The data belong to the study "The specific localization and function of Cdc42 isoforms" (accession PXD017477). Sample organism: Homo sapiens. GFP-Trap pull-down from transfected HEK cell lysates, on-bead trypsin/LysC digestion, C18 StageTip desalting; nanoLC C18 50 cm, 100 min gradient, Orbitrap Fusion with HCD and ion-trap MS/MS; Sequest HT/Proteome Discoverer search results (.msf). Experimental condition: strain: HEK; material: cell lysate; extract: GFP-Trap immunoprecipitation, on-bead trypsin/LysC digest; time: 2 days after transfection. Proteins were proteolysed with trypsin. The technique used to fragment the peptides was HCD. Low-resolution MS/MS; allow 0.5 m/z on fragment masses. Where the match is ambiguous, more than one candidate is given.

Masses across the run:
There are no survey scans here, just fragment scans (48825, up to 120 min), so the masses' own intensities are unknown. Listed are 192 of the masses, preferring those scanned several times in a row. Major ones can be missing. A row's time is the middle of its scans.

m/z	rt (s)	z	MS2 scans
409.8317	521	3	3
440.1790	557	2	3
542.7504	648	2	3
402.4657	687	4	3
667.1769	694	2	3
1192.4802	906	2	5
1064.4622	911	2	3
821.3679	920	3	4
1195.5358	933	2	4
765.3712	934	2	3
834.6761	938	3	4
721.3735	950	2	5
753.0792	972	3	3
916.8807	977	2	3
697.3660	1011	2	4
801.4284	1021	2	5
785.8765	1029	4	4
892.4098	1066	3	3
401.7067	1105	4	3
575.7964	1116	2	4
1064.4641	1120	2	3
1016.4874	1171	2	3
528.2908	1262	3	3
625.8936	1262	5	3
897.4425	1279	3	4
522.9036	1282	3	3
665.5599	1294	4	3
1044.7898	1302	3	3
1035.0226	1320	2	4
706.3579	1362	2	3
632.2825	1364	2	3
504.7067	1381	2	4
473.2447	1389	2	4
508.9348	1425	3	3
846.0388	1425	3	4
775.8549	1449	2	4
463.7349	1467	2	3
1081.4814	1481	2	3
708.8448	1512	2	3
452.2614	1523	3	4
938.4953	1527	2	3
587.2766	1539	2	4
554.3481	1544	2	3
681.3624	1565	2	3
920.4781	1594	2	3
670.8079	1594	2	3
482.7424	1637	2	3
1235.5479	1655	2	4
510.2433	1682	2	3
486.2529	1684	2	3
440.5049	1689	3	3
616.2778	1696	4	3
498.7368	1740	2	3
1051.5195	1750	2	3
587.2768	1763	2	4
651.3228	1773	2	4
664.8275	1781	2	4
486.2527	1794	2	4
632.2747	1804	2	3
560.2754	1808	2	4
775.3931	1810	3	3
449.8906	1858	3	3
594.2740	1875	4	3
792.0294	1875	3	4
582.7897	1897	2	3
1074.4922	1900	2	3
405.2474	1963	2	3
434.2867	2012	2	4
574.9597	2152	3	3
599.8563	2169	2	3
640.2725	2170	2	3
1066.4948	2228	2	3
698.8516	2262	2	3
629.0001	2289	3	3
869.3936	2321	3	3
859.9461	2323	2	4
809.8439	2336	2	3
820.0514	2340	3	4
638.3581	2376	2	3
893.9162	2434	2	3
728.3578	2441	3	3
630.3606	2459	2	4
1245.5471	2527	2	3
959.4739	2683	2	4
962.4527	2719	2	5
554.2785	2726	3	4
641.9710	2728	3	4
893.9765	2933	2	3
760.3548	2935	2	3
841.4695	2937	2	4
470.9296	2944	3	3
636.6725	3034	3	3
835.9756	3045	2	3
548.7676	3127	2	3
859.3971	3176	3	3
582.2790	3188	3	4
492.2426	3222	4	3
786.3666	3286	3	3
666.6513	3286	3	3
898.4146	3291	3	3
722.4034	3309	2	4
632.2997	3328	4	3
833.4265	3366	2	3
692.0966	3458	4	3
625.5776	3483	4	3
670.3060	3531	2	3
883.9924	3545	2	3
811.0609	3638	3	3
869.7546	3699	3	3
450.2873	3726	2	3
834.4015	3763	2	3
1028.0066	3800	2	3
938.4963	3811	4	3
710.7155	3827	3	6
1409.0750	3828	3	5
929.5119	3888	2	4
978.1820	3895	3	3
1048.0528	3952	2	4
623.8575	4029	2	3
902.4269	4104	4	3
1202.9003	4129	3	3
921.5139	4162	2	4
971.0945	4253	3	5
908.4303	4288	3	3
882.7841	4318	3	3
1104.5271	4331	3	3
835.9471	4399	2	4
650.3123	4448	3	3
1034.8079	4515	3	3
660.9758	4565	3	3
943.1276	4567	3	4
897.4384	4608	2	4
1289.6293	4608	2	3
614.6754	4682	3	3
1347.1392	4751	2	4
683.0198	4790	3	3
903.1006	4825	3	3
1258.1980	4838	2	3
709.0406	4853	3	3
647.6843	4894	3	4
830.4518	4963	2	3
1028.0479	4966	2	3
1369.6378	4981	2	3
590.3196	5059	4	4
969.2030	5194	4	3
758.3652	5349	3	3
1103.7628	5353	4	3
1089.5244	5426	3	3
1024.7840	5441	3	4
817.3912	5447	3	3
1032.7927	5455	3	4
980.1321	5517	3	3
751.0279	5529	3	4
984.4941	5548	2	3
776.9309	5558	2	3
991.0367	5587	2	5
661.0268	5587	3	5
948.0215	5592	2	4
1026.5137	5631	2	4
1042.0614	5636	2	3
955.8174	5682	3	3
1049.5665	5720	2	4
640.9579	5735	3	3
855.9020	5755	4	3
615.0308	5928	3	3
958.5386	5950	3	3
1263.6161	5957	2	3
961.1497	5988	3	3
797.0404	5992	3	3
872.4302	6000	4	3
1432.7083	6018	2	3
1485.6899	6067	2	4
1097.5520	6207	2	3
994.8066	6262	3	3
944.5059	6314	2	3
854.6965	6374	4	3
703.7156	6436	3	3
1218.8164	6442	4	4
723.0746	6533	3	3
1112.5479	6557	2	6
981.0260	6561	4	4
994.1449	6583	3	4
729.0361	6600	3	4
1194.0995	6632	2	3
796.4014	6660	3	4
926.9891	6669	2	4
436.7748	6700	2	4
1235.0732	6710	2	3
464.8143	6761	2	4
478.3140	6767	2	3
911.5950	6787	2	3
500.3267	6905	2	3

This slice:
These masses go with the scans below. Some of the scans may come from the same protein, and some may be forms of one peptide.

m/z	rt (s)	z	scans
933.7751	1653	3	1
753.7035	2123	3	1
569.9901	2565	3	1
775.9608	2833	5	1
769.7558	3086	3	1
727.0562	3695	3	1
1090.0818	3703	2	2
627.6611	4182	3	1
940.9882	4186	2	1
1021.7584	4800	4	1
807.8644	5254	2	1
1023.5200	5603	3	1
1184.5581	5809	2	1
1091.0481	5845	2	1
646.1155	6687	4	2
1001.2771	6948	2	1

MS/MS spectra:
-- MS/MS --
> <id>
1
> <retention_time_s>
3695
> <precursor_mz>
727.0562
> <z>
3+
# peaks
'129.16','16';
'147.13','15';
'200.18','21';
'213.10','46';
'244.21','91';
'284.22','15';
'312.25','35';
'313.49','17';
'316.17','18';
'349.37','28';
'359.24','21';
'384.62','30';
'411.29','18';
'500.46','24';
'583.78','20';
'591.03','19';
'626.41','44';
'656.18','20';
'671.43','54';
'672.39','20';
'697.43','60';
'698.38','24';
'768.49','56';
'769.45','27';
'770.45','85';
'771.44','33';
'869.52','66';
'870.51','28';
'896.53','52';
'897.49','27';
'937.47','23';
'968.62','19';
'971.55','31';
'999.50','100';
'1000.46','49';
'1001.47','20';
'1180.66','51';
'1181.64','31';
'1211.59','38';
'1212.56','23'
Rank 1: RVQIEAAQCPDVVVAQIDPK (0.90)
From: Gem-associated protein 2 (GEMIN2, O14893)
Labelled peaks:
mz,ion
129.16,a1 or y1-18
147.13,y1
244.21,y2
349.37,b6^2
359.24,y3
384.62,b7^2
500.46,b9^2
591.03,y11^2
626.41,b5
656.18,b12^2
671.43,y6
672.39,y6 isotope
697.43,b6
698.38,b6 isotope
768.49,b7
769.45,b7 isotope
770.45,y7
771.44,y7 isotope
869.52,y8
870.51,y8 isotope
896.53,b8
897.49,b8 isotope
968.62,y9
971.55,a9
999.50,b9
1000.46,b9 isotope
1180.66,y11
1181.64,y11 isotope
1211.59,b11
1212.56,b11 isotope

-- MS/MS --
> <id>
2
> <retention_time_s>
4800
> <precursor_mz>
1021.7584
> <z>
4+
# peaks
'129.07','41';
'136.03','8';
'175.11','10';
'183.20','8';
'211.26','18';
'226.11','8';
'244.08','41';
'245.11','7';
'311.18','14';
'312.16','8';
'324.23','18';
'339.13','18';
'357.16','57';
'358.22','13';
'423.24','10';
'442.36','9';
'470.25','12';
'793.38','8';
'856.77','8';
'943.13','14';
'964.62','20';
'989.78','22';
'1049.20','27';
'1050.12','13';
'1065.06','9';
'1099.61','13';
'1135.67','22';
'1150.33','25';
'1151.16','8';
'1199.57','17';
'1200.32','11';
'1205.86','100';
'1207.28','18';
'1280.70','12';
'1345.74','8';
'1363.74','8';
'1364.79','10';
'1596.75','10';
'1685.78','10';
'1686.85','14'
Rank 1: ENIIPLLVTSNSDQFLTTPDGDEKDITQDNSELKHR as its M+1 isotope (0.45) / ENIIPLLVTSN[Deamidated]SDQFLTTPDGDEKDITQDNSELKHR (0.15) / ENIIPLLVTSNSDQ[Deamidated]FLTTPDGDEKDITQDNSELKHR (0.10) / ENIIPLLVTSNSDQFLTTPDGDEKDITQ[Deamidated]DNSELKHR (0.05)
From: Transmembrane anterior posterior transformation protein 1 homolog (TAPT1, Q6NXT6), if the peptide is right
Labelled peaks, taking the likeliest candidate:
mz,ion
175.11,y1
226.11,b2-18
244.08,b2
339.13,b3-18
357.16,b3
358.22,b3 isotope
423.24,y3-17
442.36,y7^2 or a4
470.25,b4
793.38,b7
856.77,y14^2
943.13,y16^2
1049.20,y18^2
1099.61,y19^2
1150.33,y20^2

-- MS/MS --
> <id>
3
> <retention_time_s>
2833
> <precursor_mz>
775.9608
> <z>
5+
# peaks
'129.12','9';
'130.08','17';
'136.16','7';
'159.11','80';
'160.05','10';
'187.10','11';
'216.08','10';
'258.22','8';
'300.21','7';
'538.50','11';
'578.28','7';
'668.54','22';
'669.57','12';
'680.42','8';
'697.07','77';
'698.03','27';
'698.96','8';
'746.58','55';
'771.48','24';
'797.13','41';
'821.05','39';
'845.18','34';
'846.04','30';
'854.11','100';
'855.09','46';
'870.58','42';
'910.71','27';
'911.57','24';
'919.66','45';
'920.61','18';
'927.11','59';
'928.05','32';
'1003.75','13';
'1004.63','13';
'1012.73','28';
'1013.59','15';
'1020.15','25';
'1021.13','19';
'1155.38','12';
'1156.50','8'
Rank 1: unassigned

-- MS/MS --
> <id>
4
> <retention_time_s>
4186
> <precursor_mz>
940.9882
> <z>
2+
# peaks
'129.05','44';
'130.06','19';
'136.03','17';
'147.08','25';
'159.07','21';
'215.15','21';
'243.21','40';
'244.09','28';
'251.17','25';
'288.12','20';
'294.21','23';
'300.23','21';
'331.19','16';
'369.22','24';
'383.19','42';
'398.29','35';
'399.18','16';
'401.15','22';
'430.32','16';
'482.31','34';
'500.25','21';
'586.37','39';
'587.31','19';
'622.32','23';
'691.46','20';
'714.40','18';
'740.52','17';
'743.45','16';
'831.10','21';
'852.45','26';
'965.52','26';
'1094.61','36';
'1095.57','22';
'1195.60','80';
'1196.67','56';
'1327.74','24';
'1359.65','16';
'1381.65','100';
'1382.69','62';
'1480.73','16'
Rank 1: LEGTVWTEIDDTKVFK (0.99)
From: Disheveled-associated activator of morphogenesis 1 (DAAM1, Q9Y4D1)
Labelled peaks:
mz,ion
129.05,y1-18
147.08,y1
159.07,W immonium
215.15,a2
243.21,b2
294.21,y2
300.23,b3
383.19,b4-18
401.15,b4
482.31,b5-18
500.25,b5
622.32,y5
691.46,y11^2
852.45,y7
965.52,y8
1094.61,y9
1095.57,y9 isotope
1195.60,y10
1196.67,y10 isotope
1381.65,y11
1382.69,y11 isotope
1480.73,y12

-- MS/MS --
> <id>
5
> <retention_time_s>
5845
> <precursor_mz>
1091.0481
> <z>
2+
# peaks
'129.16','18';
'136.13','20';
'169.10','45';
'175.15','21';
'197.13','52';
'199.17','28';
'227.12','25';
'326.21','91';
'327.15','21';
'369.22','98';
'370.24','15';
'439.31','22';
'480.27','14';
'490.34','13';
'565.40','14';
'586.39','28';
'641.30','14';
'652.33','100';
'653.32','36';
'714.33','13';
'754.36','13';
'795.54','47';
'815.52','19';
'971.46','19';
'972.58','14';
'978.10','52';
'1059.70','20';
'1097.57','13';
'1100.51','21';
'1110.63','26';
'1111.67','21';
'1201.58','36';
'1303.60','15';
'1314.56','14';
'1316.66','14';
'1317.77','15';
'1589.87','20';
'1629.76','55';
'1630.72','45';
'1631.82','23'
Rank 1: LLPVEPCDLTEGFDPSVPPR (0.90)
From: Gem-associated protein 2 (GEMIN2, O14893)
Labelled peaks:
mz,ion
175.15,y1
199.17,a2
227.12,b2
369.22,y3
370.24,y3 isotope
652.33,y6
653.32,y6 isotope
815.52,y15^2
971.46,y9
972.58,y9 isotope
978.10,y18^2
1100.51,y10
1201.58,y11
1314.56,y12
1629.76,y15
1630.72,y15 isotope

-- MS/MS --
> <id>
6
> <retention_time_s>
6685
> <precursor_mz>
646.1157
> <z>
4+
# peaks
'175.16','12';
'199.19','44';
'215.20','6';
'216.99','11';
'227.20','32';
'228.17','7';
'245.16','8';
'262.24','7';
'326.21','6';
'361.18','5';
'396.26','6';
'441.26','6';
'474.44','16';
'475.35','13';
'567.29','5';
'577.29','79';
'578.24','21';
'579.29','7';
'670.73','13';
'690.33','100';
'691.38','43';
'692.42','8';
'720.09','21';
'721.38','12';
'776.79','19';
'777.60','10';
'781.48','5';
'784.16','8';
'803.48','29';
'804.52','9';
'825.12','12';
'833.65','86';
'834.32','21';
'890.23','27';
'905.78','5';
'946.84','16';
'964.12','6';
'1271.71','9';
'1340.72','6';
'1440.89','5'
Rank 1: LLVDSKDDERVPALNLLICLVSR (0.90)
From: Gem-associated protein 2 (GEMIN2, O14893)
Labelled peaks:
mz,ion
175.16,y1
199.19,a2
227.20,b2
245.16,y2-17
262.24,y2
326.21,b3
361.18,y3
441.26,b4
474.44,y4
577.29,y5
578.24,y5 isotope
690.33,y6
691.38,y6 isotope
720.09,b13^2
776.79,b14^2
784.16,y14^2
803.48,y7
804.52,y7 isotope
833.65,b15^2
890.23,b16^2
946.84,b17^2

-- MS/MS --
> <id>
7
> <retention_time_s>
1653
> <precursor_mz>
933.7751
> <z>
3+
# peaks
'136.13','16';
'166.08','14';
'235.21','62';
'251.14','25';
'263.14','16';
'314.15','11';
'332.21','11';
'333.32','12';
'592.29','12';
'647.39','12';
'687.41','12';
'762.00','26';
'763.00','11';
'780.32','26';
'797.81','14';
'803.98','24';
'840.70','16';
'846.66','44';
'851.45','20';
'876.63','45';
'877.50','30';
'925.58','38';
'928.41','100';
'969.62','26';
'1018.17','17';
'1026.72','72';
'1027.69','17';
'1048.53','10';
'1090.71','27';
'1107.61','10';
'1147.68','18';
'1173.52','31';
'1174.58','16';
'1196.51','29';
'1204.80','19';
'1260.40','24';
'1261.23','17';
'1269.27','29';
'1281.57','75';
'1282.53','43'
Rank 1: no reliable match

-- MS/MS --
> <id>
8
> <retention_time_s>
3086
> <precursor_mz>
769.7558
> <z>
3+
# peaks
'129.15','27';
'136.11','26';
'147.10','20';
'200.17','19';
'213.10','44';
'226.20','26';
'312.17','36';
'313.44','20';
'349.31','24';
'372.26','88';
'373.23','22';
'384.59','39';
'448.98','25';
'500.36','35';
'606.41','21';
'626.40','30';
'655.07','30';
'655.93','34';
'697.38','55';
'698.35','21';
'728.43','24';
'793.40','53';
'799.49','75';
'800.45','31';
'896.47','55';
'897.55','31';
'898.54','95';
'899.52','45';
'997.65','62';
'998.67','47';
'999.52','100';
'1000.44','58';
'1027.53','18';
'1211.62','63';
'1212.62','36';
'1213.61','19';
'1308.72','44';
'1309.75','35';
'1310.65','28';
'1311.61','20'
Compared with scan 1, this peptide measures about 128.10 Da heavier. Recurring here: that scan's b6, b6^2, b7^2, b8, b9, b9^2, b12^2 and y1. Shifted by that mass: scan 1's y2 to 372.26 (y3 here), y6 to 799.49 (y7 here), y7 to 898.54 (y8 here), y8 to 997.65 (y9 here), y11 to 1308.72 (y12 here).
Rank 1: RVQIEAAQCPDVVVAQIDPKK (0.90)
From: Gem-associated protein 2 (GEMIN2, O14893)
Labelled peaks:
mz,ion
129.15,a1 or y1-18
147.10,y1
349.31,b6^2
372.26,y3
373.23,y3 isotope
384.59,b7^2
448.98,b8^2
500.36,b9^2
606.41,b11^2 or y11^2
626.40,b5
655.07,y12^2
655.93,b12^2
697.38,b6
698.35,b6 isotope
728.43,y6
799.49,y7
800.45,y7 isotope
896.47,b8
897.55,b8 isotope
898.54,y8
899.52,y8 isotope
997.65,y9
998.67,y9 isotope
999.52,b9
1000.44,b9 isotope
1211.62,b11 or y11
1308.72,y12
1309.75,y12 isotope

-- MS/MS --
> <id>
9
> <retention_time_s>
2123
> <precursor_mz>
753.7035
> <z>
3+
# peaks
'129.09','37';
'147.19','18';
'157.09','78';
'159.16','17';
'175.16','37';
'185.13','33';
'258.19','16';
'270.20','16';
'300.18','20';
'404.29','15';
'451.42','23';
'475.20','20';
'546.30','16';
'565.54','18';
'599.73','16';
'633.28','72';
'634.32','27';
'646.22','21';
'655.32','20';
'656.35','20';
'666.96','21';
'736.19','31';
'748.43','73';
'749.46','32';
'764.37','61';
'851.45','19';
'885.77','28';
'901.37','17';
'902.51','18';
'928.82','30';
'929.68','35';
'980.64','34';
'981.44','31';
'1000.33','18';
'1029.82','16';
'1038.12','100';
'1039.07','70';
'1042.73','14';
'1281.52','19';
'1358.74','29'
Rank 1: ALDCSSSIRQPSLHMSAAAASR (0.90)
From: Metastasis-associated protein MTA2 (MTA2, O94776)
Labelled peaks:
mz,ion
157.09,a2 or y1-18
175.16,y1
185.13,b2
300.18,b3
404.29,y4
451.42,y9^2
475.20,y5
546.30,y6
599.73,y12^2
633.28,y7
634.32,y7 isotope
646.22,b7-18
655.32,y13-17^2 or y13-18^2
666.96,b20^3
748.43,b14^2
764.37,y8
885.77,y17^2
901.37,y9
928.82,b18^2 or y18^2
980.64,y19^2
1038.12,y20^2
1358.74,b13

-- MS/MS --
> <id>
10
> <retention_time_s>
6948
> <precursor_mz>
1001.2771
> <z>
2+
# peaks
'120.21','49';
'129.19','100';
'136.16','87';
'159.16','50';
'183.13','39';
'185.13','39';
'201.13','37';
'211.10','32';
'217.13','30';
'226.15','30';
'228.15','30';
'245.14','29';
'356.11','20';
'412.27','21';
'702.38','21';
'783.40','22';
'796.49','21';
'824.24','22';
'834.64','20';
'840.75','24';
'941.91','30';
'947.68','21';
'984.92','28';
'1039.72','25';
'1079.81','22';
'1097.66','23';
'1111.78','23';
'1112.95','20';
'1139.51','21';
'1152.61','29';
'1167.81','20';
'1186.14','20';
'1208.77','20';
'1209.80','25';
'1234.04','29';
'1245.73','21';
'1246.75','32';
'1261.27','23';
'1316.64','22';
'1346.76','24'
Rank 1: no confident match

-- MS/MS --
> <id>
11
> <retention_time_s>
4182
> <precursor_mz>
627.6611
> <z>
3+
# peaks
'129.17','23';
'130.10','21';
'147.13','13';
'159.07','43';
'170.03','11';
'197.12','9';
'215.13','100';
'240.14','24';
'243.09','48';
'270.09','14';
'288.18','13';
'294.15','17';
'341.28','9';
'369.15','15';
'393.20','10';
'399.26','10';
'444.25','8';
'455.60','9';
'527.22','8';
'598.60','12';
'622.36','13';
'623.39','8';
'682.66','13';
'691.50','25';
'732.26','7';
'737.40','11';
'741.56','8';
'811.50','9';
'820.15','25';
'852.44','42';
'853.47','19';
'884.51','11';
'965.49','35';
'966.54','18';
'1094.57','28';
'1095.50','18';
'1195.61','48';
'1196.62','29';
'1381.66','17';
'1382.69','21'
Same neutral mass as scan 4, in a different charge state and at about the same time. Recurring here: that scan's y2, y5, y7, y8, y9, y10, y11 and y11^2.
Rank 1: LEGTVWTEIDDTKVFK (0.99)
From: Disheveled-associated activator of morphogenesis 1 (DAAM1, Q9Y4D1)
Labelled peaks:
mz,ion
129.17,y1-18
147.13,y1
159.07,W immonium
197.12,y3^2
215.13,a2
243.09,b2
294.15,y2
369.15,y6^2
393.20,y3
399.26,y10^3
598.60,y10^2
622.36,y5
691.50,y11^2
737.40,y6
820.15,y14^2
852.44,y7
853.47,y7 isotope
884.51,y15^2
965.49,y8
966.54,y8 isotope
1094.57,y9
1095.50,y9 isotope
1195.61,y10
1196.62,y10 isotope
1381.66,y11

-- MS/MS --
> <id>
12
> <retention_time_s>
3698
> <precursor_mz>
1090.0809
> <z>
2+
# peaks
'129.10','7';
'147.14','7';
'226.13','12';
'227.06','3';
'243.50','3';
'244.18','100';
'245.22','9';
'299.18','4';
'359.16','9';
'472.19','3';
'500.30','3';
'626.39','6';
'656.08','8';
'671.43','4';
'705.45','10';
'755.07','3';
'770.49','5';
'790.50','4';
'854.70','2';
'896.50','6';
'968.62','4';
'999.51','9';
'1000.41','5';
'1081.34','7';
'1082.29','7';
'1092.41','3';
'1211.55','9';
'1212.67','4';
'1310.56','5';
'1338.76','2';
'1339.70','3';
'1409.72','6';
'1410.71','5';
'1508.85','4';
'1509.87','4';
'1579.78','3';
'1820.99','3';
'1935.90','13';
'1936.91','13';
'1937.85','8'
The same neutral mass as scan 1, in a different charge state and at about the same time. Shared peaks include scan 1's b11, b12^2, y1, y2, y3, y6, y7 and y9.
Rank 1: RVQIEAAQCPDVVVAQIDPK (0.90)
From: Gem-associated protein 2 (GEMIN2, O14893)
Labelled peaks:
mz,ion
147.14,y1
226.13,y2-18
244.18,y2
359.16,y3
472.19,y4
626.39,b5
656.08,b12^2
671.43,y6
705.45,b13^2
755.07,b14^2
770.49,y7
790.50,b15^2
854.70,b16^2
896.50,b8
968.62,y9
999.51,b9
1000.41,b9 isotope
1211.55,b11
1212.67,b11 isotope
1310.56,b12
1409.72,b13
1410.71,b13 isotope
1508.85,b14
1579.78,b15
1820.99,b17
1935.90,b18
1936.91,b18 isotope

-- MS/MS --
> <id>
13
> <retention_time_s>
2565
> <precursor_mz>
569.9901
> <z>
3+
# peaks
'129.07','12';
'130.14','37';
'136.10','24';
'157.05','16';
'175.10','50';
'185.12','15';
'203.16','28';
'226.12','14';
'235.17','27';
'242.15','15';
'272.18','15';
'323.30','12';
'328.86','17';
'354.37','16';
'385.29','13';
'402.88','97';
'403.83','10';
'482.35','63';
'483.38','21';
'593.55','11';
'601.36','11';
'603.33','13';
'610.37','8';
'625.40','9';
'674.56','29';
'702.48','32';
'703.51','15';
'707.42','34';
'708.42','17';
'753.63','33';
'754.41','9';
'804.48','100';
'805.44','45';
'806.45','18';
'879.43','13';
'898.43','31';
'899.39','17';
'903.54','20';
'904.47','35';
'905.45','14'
Rank 1: TTTGPPHLVPPQPLPR (0.99)
From: Transcription termination factor 2 (TTF2, Q9UNY4)
Labelled peaks:
mz,ion
157.05,y1-18
175.10,y1
185.12,b2-18
203.16,b2
272.18,y2
354.37,y6^2
385.29,y3
402.88,y7^2 or b8^2
482.35,y4
483.38,y4 isotope
610.37,y5
674.56,y12^2
707.42,y6
708.42,y6 isotope
753.63,y14^2
804.48,y7
903.54,y8
904.47,b9
905.45,b9 isotope

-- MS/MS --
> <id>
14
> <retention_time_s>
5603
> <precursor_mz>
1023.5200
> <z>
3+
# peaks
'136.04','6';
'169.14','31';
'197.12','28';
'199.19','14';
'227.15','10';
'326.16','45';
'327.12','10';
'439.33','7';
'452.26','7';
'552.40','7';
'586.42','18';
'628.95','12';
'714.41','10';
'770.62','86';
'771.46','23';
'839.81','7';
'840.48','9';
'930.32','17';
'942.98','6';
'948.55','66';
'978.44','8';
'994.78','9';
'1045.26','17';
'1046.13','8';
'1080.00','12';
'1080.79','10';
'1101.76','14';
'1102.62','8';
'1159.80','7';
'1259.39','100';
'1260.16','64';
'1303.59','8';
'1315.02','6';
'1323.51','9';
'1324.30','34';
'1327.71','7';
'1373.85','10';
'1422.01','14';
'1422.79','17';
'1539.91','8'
Against scan 5, this peptide measures about 887.46 Da heavier. The peaks in common include that scan's b2. Shifted by that mass, divided by the ion's charge: that scan's y6 to 1539.91 (y13 here), y15^2 to 1259.39 (y22^2 here), y18^2 to 1422.01 (y25^2 here).
Rank 1: LLPVEPCDLTEGFDPSVPPRTPQEYLR (0.90)
From: Gem-associated protein 2 (GEMIN2, O14893)
Labelled peaks:
mz,ion
136.04,Y immonium
199.19,a2
227.15,b2
552.40,b5
628.95,y10^2
770.62,y13^2
839.81,y22^3
930.32,y16^2
948.55,y25^3
994.78,y17^2
1045.26,y18^2
1101.76,y19^2
1159.80,y9
1259.39,y22^2
1323.51,y23^2
1422.01,y25^2
1539.91,y13

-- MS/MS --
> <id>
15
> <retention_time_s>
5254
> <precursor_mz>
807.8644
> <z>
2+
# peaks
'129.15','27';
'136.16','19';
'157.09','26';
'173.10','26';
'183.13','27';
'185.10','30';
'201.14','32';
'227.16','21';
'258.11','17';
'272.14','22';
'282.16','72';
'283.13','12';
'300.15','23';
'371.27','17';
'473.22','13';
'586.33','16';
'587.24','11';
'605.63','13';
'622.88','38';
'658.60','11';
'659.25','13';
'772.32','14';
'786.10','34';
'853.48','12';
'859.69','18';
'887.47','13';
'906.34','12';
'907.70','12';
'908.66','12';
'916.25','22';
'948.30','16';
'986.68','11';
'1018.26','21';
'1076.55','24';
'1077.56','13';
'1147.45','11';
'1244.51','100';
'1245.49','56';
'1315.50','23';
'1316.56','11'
Rank 1: LSVAPEMDIMDYCK (0.90)
From: Ubiquitin thioesterase otulin (OTULIN, Q96BN8)
Labelled peaks:
mz,ion
129.15,y1-18
136.16,Y immonium
173.10,a2
183.13,b2-18
201.14,b2
272.14,a3
282.16,b3-18
300.15,b3
371.27,b4
622.88,y10^2
658.60,y11^2
659.25,y5
772.32,y6
887.47,y7
1018.26,y8
1147.45,y9
1244.51,y10
1245.49,y10 isotope
1315.50,y11
1316.56,y11 isotope

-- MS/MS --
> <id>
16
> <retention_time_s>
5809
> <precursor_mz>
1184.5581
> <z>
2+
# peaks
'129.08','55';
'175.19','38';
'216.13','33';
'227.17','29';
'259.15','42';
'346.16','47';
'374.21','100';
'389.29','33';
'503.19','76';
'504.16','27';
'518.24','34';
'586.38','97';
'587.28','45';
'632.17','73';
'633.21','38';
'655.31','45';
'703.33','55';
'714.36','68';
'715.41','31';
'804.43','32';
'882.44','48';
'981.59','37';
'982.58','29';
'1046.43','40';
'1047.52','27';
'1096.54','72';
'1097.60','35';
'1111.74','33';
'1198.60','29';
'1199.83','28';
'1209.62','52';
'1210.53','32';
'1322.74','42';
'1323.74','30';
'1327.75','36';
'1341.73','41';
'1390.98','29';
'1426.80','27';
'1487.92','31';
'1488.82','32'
Rank 1: [+42.0106]-CDIEEATNQLLDVNLHENQK (0.90)
From: tRNA (guanine(6)-N(2))-methyltransferase THUMP3 (THUMPD3, Q9BV44)
Labelled peaks:
mz,ion
129.08,y1-18
346.16,a3
374.21,b3
389.29,y3
503.19,b4
504.16,b4 isotope
518.24,y4
632.17,b5
633.21,b5 isotope
655.31,y5
703.33,b6
804.43,b7
882.44,y7
981.59,y8
982.58,y8 isotope
1046.43,b9
1047.52,b9 isotope
1096.54,y9
1097.60,y9 isotope
1209.62,y10
1210.53,y10 isotope
1322.74,y11
1323.74,y11 isotope

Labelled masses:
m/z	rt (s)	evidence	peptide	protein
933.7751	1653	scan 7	unassigned	-
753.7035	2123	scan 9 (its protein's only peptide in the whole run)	ALDCSSSIRQPSLHMSAAAASR	MTA2 (rests on one peptide)
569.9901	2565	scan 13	TTTGPPHLVPPQPLPR	TTF2
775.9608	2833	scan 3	unassigned	-
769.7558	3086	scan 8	RVQIEAAQCPDVVVAQIDPKK	GEMIN2
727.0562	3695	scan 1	RVQIEAAQCPDVVVAQIDPK	GEMIN2
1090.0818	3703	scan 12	RVQIEAAQCPDVVVAQIDPK	GEMIN2
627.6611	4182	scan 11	LEGTVWTEIDDTKVFK	DAAM1
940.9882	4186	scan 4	LEGTVWTEIDDTKVFK	DAAM1
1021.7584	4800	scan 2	ENIIPLLVTSNSDQFLTTPDGDEKDITQDNSELKHR as its M+1 isotope (only a guess)	TAPT1, if the peptide is right
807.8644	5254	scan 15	LSVAPEMDIMDYCK	OTULIN
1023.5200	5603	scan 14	LLPVEPCDLTEGFDPSVPPRTPQEYLR	GEMIN2
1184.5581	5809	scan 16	[+42.0106]-CDIEEATNQLLDVNLHENQK	THUMPD3
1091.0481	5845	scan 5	LLPVEPCDLTEGFDPSVPPR	GEMIN2
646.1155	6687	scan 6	LLVDSKDDERVPALNLLICLVSR	GEMIN2
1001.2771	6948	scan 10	unassigned	-

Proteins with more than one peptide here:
- Scans 1, 5, 6, 8, 12 and 14: 5 peptides of Gem-associated protein 2 (GEMIN2, O14893). These scans cover residues 28-75 and 246-268 of its 280 residues.